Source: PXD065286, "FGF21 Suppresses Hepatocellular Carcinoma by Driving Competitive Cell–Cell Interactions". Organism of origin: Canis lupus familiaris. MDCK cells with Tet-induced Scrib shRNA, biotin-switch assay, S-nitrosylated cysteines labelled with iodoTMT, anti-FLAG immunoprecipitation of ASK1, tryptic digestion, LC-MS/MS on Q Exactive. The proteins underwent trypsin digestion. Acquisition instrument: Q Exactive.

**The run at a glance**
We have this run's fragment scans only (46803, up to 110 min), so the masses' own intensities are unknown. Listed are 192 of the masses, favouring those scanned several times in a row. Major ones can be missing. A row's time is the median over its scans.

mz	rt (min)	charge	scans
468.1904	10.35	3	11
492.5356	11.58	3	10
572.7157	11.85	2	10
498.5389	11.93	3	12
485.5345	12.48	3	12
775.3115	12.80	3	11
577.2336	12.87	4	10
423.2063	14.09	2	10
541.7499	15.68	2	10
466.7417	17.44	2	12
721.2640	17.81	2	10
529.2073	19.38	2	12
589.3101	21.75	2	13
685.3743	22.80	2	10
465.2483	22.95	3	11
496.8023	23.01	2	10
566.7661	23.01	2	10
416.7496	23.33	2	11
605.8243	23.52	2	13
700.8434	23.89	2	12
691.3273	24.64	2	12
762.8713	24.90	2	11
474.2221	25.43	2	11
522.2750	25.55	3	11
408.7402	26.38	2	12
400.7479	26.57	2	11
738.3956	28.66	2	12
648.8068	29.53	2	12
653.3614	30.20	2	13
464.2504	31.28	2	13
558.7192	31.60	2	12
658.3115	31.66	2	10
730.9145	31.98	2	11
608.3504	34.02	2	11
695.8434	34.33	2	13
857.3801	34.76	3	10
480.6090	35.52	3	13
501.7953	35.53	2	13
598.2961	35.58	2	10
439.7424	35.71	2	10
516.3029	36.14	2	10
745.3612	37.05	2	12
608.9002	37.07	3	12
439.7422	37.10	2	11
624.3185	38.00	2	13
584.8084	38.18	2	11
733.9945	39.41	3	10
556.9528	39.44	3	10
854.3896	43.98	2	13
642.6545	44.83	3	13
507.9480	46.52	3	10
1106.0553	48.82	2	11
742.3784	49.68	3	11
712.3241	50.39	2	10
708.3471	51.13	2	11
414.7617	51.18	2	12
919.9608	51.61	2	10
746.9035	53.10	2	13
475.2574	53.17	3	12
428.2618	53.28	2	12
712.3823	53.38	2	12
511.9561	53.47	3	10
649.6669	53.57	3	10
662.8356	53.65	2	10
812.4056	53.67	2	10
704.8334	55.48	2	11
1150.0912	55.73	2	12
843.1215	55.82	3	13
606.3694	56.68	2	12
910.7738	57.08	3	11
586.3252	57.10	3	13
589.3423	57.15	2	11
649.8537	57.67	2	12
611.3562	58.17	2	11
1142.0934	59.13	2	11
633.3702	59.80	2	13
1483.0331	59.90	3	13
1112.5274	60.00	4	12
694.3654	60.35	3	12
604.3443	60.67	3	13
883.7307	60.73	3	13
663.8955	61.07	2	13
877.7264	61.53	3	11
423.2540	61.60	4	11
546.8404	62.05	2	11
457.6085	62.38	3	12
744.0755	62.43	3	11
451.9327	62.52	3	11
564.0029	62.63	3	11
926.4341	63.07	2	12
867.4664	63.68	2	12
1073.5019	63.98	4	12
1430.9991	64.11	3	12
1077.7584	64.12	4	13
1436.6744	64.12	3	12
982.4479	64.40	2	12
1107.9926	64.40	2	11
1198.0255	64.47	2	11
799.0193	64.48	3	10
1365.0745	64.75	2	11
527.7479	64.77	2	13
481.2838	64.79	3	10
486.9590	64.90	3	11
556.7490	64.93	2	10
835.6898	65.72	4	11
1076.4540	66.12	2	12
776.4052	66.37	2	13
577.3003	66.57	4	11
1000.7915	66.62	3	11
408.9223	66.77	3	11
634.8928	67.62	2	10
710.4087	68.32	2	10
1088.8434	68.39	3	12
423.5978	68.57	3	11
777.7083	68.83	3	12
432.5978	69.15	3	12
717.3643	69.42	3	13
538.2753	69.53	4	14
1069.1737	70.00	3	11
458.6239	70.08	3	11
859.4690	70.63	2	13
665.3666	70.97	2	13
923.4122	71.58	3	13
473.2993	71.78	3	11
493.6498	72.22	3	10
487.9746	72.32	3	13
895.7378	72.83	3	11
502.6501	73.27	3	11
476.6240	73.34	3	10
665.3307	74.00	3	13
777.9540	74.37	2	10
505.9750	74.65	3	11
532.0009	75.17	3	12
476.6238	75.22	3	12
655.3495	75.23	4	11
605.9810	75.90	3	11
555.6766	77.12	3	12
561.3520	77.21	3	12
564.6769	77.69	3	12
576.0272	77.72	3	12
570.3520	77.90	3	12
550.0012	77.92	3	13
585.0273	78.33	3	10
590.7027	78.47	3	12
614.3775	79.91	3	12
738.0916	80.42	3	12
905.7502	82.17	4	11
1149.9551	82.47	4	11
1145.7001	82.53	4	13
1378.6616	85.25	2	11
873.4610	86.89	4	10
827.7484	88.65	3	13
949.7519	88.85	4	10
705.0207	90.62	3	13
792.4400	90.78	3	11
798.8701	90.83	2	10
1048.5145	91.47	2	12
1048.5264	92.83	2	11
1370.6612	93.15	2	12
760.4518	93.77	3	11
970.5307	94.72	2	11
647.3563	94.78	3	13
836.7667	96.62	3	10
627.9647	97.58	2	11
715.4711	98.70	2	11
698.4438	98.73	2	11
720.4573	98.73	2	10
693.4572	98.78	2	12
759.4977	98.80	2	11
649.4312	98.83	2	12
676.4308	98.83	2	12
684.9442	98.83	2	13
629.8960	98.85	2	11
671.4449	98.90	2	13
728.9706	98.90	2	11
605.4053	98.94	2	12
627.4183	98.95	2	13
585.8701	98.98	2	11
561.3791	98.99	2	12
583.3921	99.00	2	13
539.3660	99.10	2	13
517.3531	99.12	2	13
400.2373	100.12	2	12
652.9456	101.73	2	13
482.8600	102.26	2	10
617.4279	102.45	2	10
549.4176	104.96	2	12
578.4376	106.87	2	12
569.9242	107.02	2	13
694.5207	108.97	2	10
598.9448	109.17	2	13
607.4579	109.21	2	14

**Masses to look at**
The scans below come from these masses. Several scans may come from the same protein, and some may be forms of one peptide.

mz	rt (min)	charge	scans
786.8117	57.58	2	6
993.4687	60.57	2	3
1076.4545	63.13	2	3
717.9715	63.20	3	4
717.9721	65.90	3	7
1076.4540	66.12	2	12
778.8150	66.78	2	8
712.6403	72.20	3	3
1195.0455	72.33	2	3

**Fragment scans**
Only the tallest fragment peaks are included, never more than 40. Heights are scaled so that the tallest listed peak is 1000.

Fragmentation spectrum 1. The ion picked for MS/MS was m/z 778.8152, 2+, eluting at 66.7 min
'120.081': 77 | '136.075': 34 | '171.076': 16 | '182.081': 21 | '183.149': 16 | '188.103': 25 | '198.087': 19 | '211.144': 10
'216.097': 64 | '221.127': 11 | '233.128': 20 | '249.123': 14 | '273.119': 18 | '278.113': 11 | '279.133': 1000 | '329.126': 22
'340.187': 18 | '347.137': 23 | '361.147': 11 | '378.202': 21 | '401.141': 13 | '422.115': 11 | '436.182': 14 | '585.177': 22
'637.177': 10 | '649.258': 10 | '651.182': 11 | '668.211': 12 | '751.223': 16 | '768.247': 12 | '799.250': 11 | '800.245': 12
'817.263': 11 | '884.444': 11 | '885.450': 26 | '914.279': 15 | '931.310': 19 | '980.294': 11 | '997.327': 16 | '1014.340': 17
Top hit: NTMC[+45.9877]TGNYTFVPY
How sure: 0.90
Matched peaks: immonium F = 120.081, immonium Y = 136.075, y1 = 182.081, a2 = 188.103, b2-H2O = 198.087, b2 = 216.097, int TF-CO = 221.127, int TF = 249.123, int TGN = 273.119, int NY = 278.113, y2 = 279.133, b3-H2O = 329.126, b3 = 347.137, y3 = 378.202, int C[+45.9877]TGN = 422.115, int TGNY = 436.182, b6-NH3 = 637.177, b7-NH3 = 751.223, b7 = 768.247, b8-NH3 = 914.279, b8 = 931.310, b9-H2O = 1014.340

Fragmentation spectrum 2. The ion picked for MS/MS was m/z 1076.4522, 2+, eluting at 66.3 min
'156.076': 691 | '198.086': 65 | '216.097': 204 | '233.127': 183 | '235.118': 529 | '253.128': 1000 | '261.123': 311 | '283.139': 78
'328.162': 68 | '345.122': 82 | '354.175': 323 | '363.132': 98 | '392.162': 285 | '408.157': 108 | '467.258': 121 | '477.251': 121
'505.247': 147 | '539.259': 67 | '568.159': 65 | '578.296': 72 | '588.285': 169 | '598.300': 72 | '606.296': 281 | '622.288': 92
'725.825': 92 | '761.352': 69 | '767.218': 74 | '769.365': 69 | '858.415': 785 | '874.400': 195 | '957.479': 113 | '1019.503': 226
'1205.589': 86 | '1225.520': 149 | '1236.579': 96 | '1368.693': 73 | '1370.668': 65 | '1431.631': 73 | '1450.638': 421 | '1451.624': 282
Top hit: NTM[+15.9949]C[+45.9877]TGNYTFVPYMITPH
How sure: 0.90
Matched peaks: y1 = 156.076, b2-H2O = 198.086, b2 = 216.097, int PY-CO = 233.127, y2-H2O = 235.118, y2 = 253.128, int PY = 261.123, b3-H2O = 345.122, y3 = 354.175, b3 = 363.132, int PYM = 392.162, y4 = 467.258, int PYMI = 505.247, y5 = 598.300, int PYMIT = 606.296, y6 = 761.352, b7-NH3 = 767.218, y7 = 858.415, y8 = 957.479, y10 = 1205.589

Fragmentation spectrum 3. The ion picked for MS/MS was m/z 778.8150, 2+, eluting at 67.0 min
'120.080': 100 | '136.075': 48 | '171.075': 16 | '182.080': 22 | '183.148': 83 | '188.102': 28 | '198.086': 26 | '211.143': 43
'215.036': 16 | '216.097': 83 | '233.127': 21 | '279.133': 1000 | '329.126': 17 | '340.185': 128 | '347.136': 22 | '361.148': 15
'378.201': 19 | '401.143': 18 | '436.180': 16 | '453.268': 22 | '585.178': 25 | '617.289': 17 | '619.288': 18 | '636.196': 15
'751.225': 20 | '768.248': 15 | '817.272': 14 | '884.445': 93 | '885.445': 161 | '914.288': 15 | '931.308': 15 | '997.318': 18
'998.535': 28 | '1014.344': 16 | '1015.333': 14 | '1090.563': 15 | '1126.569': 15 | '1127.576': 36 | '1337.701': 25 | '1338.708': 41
The same precursor as scan 1 and at about the same time. Recurring here: that scan's b2, b3, b7, b8, y1, y2 and y3.
Top hit: NTMC[+45.9877]TGNYTFVPY
How sure: 0.90
Matched peaks: immonium F = 120.080, immonium Y = 136.075, y1 = 182.080, a2 = 188.102, b2-H2O = 198.086, b2 = 216.097, y2 = 279.133, b3-H2O = 329.126, b3 = 347.136, y3 = 378.201, int TGNY = 436.180, b6-H2O = 636.196, b7-NH3 = 751.225, b7 = 768.248, b8-NH3 = 914.288, b8 = 931.308, b9-H2O = 1014.344, b9-NH3 = 1015.333

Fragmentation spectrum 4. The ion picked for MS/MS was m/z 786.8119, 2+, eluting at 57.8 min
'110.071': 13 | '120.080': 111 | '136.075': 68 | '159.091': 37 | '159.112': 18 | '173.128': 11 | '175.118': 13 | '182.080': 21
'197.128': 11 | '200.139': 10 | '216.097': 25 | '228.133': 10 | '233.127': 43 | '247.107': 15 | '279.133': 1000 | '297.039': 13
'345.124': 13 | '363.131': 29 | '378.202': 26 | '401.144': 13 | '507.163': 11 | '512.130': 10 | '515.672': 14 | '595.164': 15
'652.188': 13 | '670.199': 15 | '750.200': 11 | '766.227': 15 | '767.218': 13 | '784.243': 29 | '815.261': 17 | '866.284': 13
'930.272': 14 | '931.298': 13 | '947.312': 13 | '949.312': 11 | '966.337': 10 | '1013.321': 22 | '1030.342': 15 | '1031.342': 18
Relative to scan 1, this peptide measures about 15.99 Da heavier. Recurring here: that scan's b2, y1, y2 and y3. Moved by the same mass: scan 1's b3 to 363.131, b7 to 784.243, b8 to 947.312.
Top hit: NTM[+15.9949]C[+45.9877]TGNYTFVPY
How sure: 0.90
Matched peaks: immonium F = 120.080, immonium Y = 136.075, y1 = 182.080, int VP = 197.128, b2 = 216.097, y2 = 279.133, int M[+15.9949]C[+45.9877] = 297.039, b3-H2O = 345.124, b3 = 363.131, y3 = 378.202, b4 = 512.130, b5-H2O = 595.164, b6-H2O = 652.188, b6 = 670.199, b7-H2O = 766.227, b7-NH3 = 767.218, b7 = 784.243, b8-NH3 = 930.272, b8 = 947.312, b9-H2O = 1030.342, b9-H2O iso1 = 1031.342

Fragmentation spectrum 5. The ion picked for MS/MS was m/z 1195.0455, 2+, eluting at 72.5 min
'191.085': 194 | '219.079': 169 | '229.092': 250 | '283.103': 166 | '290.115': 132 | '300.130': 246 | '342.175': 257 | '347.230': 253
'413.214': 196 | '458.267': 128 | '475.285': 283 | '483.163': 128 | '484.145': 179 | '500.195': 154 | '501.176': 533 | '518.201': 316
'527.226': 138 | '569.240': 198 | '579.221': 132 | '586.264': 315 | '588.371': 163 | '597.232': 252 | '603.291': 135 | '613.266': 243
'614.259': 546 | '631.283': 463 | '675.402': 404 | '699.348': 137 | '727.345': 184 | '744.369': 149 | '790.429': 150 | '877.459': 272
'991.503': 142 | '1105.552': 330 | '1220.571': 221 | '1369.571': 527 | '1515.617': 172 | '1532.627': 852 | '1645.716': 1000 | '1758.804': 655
Top hit: SMANNIILYC[+45.9877]DNNSDSLQSLK
How sure: 0.90
Matched peaks: a2 = 191.085, b2 = 219.079, int NN = 229.092, b3 = 290.115, int ANN = 300.130, int NNI = 342.175, y3 = 347.230, int ANNI = 413.214, y4 = 475.285, b5-H2O = 500.195, b5-NH3 = 501.176, b5 = 518.201, y5 = 588.371, a6 = 603.291, b6-NH3 = 614.259, b6 = 631.283, y6 = 675.402, b7-NH3 = 727.345, b7 = 744.369, y7 = 790.429, y8 = 877.459, y9 = 991.503, y10 = 1105.552, y11 = 1220.571, y12 = 1369.571, y13-NH3 = 1515.617, y13 = 1532.627, y14 = 1645.716, y15 = 1758.804

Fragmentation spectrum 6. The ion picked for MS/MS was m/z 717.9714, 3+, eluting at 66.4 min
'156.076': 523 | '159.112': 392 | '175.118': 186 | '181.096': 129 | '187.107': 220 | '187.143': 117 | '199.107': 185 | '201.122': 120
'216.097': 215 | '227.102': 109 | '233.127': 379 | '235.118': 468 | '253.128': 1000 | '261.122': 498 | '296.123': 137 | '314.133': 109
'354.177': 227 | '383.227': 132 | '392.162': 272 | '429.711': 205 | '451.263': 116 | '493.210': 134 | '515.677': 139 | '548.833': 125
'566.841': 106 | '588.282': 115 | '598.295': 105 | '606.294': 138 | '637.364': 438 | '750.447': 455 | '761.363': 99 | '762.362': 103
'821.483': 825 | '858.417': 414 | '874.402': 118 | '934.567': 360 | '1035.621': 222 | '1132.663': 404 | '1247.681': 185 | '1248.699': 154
The same neutral mass as scan 2, in a different charge state and at about the same time. The peaks in common include that scan's b2, y1, y2, y3, y5, y6 and y7.
Top hit: NTM[+15.9949]C[+45.9877]TGNYTFVPYMITPH
How sure: 0.90
Matched peaks: y1 = 156.076, b2 = 216.097, y2-H2O = 235.118, y2 = 253.128, y3 = 354.177, int PYM = 392.162, y7 2+ = 429.711, y5 = 598.295, int PYMIT = 606.294, y6 = 761.363, y7 = 858.417

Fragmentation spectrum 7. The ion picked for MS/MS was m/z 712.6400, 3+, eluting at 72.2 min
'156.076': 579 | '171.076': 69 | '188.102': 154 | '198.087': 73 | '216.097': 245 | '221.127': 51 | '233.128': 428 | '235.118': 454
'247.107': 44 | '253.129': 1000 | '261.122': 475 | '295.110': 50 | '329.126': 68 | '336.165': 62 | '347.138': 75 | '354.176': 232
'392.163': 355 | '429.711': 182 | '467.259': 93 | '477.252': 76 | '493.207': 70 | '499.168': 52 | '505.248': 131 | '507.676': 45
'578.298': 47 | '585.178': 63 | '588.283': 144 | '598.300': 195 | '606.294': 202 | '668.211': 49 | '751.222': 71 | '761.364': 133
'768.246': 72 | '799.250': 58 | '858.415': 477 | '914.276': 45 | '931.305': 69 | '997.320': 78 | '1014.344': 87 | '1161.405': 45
Relative to scan 2, the neutral mass is about 15.99 Da lighter. Shared peaks include that scan's b2, y1, y2, y3, y4, y5, y6 and y7. Shifted by that mass: scan 2's b3 to 347.138.
Top hit: NTMC[+45.9877]TGNYTFVPYMITPH
How sure: 0.90
Matched peaks: y1 = 156.076, a2 = 188.102, b2-H2O = 198.087, b2 = 216.097, int PY-CO = 233.128, y2-H2O = 235.118, y2 = 253.129, int PY = 261.122, int YM = 295.110, b3-H2O = 329.126, y3-H2O = 336.165, b3 = 347.138, y3 = 354.176, int PYM = 392.163, y7 2+ = 429.711, y4 = 467.259, int PYMI = 505.248, y5 = 598.300, int PYMIT = 606.294, b7-NH3 = 751.222, y6 = 761.364, b7 = 768.246, y7 = 858.415, b8-NH3 = 914.276, b8 = 931.305, b9-H2O = 1014.344, b10-H2O = 1161.405

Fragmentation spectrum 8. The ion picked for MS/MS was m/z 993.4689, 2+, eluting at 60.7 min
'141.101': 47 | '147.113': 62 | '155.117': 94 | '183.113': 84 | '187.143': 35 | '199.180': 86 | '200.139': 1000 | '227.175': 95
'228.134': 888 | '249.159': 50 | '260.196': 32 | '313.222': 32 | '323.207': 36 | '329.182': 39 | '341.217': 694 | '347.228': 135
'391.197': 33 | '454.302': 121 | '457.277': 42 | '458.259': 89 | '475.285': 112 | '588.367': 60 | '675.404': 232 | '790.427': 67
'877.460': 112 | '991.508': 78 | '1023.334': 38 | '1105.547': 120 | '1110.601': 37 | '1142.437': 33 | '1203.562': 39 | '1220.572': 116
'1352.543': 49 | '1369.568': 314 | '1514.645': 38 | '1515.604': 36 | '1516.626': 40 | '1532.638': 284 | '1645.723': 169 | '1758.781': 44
Compared with scan 5, this peptide measures about 403.15 Da lighter. Shared peaks include that scan's y7, y8, y9, y10, y11, y12, y13 and y14. Moved by the same mass: scan 5's b6 to 228.134 (b2 here), b7 to 341.217 (b3 here).
Top hit: NIILYC[+45.9877]DNNSDSLQSLK
How sure: 0.90
Matched peaks: y1 = 147.113, int II-CO = 199.180, a2 = 200.139, int II = 227.175, b2 = 228.134, y2 = 260.196, a3 = 313.222, b3-H2O = 323.207, int SLQ = 329.182, b3 = 341.217, y3 = 347.228, b4 = 454.302, y4-H2O = 457.277, y4-NH3 = 458.259, y4 = 475.285, y5 = 588.367, y6 = 675.404, y7 = 790.427, y8 = 877.460, y9 = 991.508, y10 = 1105.547, y11 = 1220.572, y12-NH3 = 1352.543, y12 = 1369.568, y13-NH3 = 1515.604, y13 = 1532.638, y14 = 1645.723

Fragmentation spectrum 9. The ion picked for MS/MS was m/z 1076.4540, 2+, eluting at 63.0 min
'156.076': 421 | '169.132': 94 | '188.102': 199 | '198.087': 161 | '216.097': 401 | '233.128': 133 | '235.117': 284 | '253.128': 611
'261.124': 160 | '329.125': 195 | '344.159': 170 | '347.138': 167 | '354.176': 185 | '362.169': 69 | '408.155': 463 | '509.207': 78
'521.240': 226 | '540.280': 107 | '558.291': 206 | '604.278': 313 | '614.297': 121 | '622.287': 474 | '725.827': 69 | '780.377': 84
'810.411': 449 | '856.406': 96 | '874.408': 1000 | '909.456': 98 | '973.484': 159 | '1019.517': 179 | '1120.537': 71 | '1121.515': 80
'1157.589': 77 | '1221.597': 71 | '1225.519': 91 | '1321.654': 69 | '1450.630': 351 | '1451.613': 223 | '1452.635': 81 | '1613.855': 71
The same neutral mass as scan 6, at another charge, but 3 min earlier. A modification may sit on another residue here, which would move the fragments between the two sites. Recurring here: scan 6's b2, y1, y2 and y3.
Top hit: NTMC[+45.9877]TGNYTFVPYM[+15.9949]ITPH
How sure: 0.90
Matched peaks: y1 = 156.076, a2 = 188.102, b2-H2O = 198.087, b2 = 216.097, int PY-CO = 233.128, y2-H2O = 235.117, y2 = 253.128, int PY = 261.124, b3-H2O = 329.125, b3 = 347.138, y3 = 354.176, int PYM[+15.9949] = 408.155, int PYM[+15.9949]I = 521.240, y5 = 614.297, int PYM[+15.9949]IT = 622.287, y7-CH4SO = 810.411, y7-H2O = 856.406, y7 = 874.408, y8 = 973.484, y9 = 1120.537, y10-CH4SO = 1157.589, y10 = 1221.597

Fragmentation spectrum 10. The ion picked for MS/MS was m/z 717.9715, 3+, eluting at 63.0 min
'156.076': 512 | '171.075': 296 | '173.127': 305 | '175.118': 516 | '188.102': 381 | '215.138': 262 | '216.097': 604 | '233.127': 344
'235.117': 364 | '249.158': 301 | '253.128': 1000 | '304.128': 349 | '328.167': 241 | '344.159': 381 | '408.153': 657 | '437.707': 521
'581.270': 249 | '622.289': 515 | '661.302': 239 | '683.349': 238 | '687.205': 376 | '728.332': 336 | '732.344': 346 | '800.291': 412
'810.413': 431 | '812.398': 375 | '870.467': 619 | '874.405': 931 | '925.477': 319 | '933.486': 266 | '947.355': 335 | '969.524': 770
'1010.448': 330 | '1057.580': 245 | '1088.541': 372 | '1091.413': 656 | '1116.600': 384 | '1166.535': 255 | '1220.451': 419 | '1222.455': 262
The same precursor as scan 6, but 3 min earlier. A modification may sit on another residue here, which would move the fragments between the two sites. Recurring here: scan 6's b2, y1 and y2.
Top hit: NTMC[+45.9877]TGNYTFVPYM[+15.9949]ITPH
How sure: 0.60
Matched peaks: y1 = 156.076, a2 = 188.102, b2 = 216.097, y2-H2O = 235.117, y2 = 253.128, y7 2+ = 437.707, int PYM[+15.9949]IT = 622.289, y7-CH4SO = 810.413, y7 = 874.405

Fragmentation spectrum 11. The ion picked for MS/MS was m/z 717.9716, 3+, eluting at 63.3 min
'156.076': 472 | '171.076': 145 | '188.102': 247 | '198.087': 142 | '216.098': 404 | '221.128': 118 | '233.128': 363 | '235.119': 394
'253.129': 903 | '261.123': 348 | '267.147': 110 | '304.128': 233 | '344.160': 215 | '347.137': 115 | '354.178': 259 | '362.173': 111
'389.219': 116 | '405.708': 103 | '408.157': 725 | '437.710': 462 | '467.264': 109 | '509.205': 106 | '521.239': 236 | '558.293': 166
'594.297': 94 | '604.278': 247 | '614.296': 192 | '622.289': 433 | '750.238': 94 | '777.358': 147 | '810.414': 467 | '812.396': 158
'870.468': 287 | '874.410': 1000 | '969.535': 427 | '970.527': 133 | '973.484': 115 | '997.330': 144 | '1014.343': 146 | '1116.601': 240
The same neutral mass as scan 9, at another charge and at about the same time. Shared peaks include that scan's b2, b3, y1, y2, y3, y5, y7 and y8.
Top hit: NTMC[+45.9877]TGNYTFVPYM[+15.9949]ITPH
How sure: 0.90
Matched peaks: y1 = 156.076, a2 = 188.102, b2-H2O = 198.087, b2 = 216.098, int PY-CO = 233.128, y2-H2O = 235.119, y2 = 253.129, int PY = 261.123, b3 = 347.137, y3 = 354.178, int M[+15.9949]IT = 362.173, y7-CH4SO 2+ = 405.708, int PYM[+15.9949] = 408.157, y7 2+ = 437.710, y4 = 467.264, int PYM[+15.9949]I = 521.239, y5 = 614.296, int PYM[+15.9949]IT = 622.289, b7-H2O = 750.238, y6 = 777.358, y7-CH4SO = 810.414, y7 = 874.410, y8 = 973.484, b9-H2O = 1014.343

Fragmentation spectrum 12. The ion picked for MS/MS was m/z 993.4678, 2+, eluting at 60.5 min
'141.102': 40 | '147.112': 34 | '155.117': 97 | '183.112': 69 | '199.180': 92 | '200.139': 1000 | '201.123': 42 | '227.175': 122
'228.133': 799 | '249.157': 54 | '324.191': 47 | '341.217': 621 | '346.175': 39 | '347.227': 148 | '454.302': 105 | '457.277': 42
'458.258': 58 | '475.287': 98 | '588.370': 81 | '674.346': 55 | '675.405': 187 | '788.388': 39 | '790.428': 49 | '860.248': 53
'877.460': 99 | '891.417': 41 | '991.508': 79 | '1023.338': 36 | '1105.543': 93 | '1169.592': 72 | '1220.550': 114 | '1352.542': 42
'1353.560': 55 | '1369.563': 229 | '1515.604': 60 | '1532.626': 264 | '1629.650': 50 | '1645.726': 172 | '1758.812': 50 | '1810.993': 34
Same precursor as scan 8 and at about the same time. Recurring here: scan 8's y6, y7, y8, y9, y10, y12, y13 and y14.
Top hit: NIILYC[+45.9877]DNNSDSLQSLK
How sure: 0.90
Matched peaks: y1 = 147.112, int SL-H2O = 183.112, int II-CO = 199.180, a2 = 200.139, int SL = 201.123, int II = 227.175, b2 = 228.133, b3-NH3 = 324.191, b3 = 341.217, y3 = 347.227, b4 = 454.302, y4-H2O = 457.277, y4-NH3 = 458.258, y4 = 475.287, y5 = 588.370, y6 = 675.405, y7 = 790.428, y8 = 877.460, y9 = 991.508, y10 = 1105.543, y12-NH3 = 1352.542, y12 = 1369.563, y13-NH3 = 1515.604, y13 = 1532.626, y14 = 1645.726, y15 = 1758.812

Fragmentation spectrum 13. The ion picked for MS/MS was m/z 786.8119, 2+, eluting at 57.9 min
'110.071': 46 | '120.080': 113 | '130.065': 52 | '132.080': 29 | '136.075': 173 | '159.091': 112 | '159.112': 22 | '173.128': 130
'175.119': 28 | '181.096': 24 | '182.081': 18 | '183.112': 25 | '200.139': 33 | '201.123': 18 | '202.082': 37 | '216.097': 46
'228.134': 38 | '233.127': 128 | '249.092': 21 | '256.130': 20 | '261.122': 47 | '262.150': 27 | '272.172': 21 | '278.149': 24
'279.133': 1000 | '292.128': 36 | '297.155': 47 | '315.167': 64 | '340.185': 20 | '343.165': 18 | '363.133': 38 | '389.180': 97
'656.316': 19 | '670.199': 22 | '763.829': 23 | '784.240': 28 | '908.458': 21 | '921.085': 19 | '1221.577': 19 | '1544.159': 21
The same precursor as scan 4 and at about the same time. Shared peaks include scan 4's b2, b3, b6, b7, y1 and y2.
Top hit: NTM[+15.9949]C[+45.9877]TGNYTFVPY
How sure: 0.85
Matched peaks: immonium F = 120.080, immonium Y = 136.075, y1 = 182.081, b2 = 216.097, int TM[+15.9949] = 249.092, y2-H2O = 261.122, y2 = 279.133, b3 = 363.133, b6 = 670.199, b7 = 784.240

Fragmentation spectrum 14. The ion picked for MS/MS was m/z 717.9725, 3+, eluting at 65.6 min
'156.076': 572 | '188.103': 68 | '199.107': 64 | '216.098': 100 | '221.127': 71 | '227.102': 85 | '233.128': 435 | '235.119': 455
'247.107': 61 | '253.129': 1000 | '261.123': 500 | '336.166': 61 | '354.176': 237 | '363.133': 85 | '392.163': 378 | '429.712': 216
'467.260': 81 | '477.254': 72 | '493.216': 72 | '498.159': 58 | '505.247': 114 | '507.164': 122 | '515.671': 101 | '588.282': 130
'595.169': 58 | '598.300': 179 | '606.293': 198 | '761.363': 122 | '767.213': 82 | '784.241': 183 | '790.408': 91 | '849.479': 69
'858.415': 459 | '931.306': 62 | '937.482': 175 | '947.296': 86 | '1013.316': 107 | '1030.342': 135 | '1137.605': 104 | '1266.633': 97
The same neutral mass as scan 9, in a different charge state, but 3 min later. A modification may sit on another residue here, which would move the fragments between the two sites. Recurring here: that scan's b2, y1, y2 and y3.
Top hit: NTM[+15.9949]C[+45.9877]TGNYTFVPYMITPH
How sure: 0.90
Matched peaks: y1 = 156.076, a2 = 188.103, int TP = 199.107, b2 = 216.098, int PY-CO = 233.128, y2-H2O = 235.119, y2 = 253.129, int PY = 261.123, y3-H2O = 336.166, y3 = 354.176, b3 = 363.133, int PYM = 392.163, y7 2+ = 429.712, y4 = 467.260, int PYMI = 505.247, b5-H2O = 595.169, y5 = 598.300, int PYMIT = 606.293, y6 = 761.363, b7-NH3 = 767.213, b7 = 784.241, y7 = 858.415, b8 = 947.296, b9-H2O = 1030.342

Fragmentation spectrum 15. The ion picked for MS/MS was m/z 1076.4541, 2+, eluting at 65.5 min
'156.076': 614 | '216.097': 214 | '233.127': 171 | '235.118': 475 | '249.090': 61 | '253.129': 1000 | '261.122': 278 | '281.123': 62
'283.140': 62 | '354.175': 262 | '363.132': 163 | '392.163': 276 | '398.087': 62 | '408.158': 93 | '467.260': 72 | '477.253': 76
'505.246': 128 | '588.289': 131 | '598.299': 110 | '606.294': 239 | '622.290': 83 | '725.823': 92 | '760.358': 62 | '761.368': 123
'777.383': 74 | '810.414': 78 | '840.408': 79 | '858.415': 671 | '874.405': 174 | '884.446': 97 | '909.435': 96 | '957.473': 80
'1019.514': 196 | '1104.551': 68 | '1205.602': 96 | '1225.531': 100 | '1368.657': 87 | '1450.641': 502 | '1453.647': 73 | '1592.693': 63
Same precursor as scan 9, but 2 min later. A modification may sit on another residue here, which would move the fragments between the two sites. The peaks in common include that scan's b2, y1, y2 and y3.
Top hit: NTM[+15.9949]C[+45.9877]TGNYTFVPYMITPH
How sure: 0.90
Matched peaks: y1 = 156.076, b2 = 216.097, int PY-CO = 233.127, y2-H2O = 235.118, int TM[+15.9949] = 249.090, y2 = 253.129, int PY = 261.122, y3 = 354.175, b3 = 363.132, int PYM = 392.163, int TM[+15.9949]C[+45.9877] = 398.087, y4 = 467.260, int PYMI = 505.246, y5 = 598.299, int PYMIT = 606.294, y6 = 761.368, y7-H2O = 840.408, y7 = 858.415, y8 = 957.473, y9 = 1104.551, y10 = 1205.602, y11 = 1368.657

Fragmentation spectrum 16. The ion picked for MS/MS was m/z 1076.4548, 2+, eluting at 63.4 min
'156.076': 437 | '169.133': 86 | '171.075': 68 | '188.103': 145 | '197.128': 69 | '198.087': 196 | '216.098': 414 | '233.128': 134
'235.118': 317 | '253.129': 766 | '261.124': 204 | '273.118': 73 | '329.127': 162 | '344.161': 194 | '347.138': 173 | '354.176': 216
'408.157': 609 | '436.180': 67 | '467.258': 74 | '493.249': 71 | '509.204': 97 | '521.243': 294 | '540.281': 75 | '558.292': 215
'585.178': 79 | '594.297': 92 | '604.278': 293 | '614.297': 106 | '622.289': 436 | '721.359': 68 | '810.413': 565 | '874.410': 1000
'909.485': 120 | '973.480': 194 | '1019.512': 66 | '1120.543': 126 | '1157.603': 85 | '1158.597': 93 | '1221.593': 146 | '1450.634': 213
Same neutral mass as scan 14, at another charge, but 2 min earlier. A modification may sit on another residue here, which would move the fragments between the two sites. Recurring here: that scan's b2, y1, y2, y3 and y4.
Top hit: NTMC[+45.9877]TGNYTFVPYM[+15.9949]ITPH
How sure: 0.90
Matched peaks: y1 = 156.076, int VP-CO = 169.133, a2 = 188.103, int VP = 197.128, b2-H2O = 198.087, b2 = 216.098, int PY-CO = 233.128, y2-H2O = 235.118, y2 = 253.129, int PY = 261.124, int TGN = 273.118, b3-H2O = 329.127, b3 = 347.138, y3 = 354.176, int PYM[+15.9949] = 408.157, int TGNY = 436.180, y4 = 467.258, int PYM[+15.9949]I = 521.243, y5 = 614.297, int PYM[+15.9949]IT = 622.289, y7-CH4SO = 810.413, y7 = 874.410, y8-CH4SO = 909.485, y8 = 973.480, y9 = 1120.543, y10-CH4SO = 1157.603, y10-CH4SO iso1 = 1158.597, y10 = 1221.593

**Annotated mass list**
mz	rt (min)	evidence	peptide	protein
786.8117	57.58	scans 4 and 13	NTM[+15.9949]C[+45.9877]TGNYTFVPY	MAP3K5
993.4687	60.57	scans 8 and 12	NIILYC[+45.9877]DNNSDSLQSLK	MAP3K5
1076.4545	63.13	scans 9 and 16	NTMC[+45.9877]TGNYTFVPYM[+15.9949]ITPH	MAP3K5
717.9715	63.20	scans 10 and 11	NTMC[+45.9877]TGNYTFVPYM[+15.9949]ITPH	MAP3K5
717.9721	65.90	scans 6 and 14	NTM[+15.9949]C[+45.9877]TGNYTFVPYMITPH	MAP3K5
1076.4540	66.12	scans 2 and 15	NTM[+15.9949]C[+45.9877]TGNYTFVPYMITPH	MAP3K5
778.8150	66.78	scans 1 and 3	NTMC[+45.9877]TGNYTFVPY	MAP3K5
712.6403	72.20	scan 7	NTMC[+45.9877]TGNYTFVPYMITPH	MAP3K5
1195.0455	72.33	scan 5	SMANNIILYC[+45.9877]DNNSDSLQSLK	MAP3K5

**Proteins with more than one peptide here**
- Scans 1, 2, 3, 4, 5, 6, 7, 8, 9, 11, 12, 13, 14, 15 and 16: 4 peptides of mitogen-activated protein kinase kinase kinase (MAP3K5, A0A8C0RVK6). These scans cover residues 168-188 and 195-212 of its 1366 residues. Scan 10 may belong here too.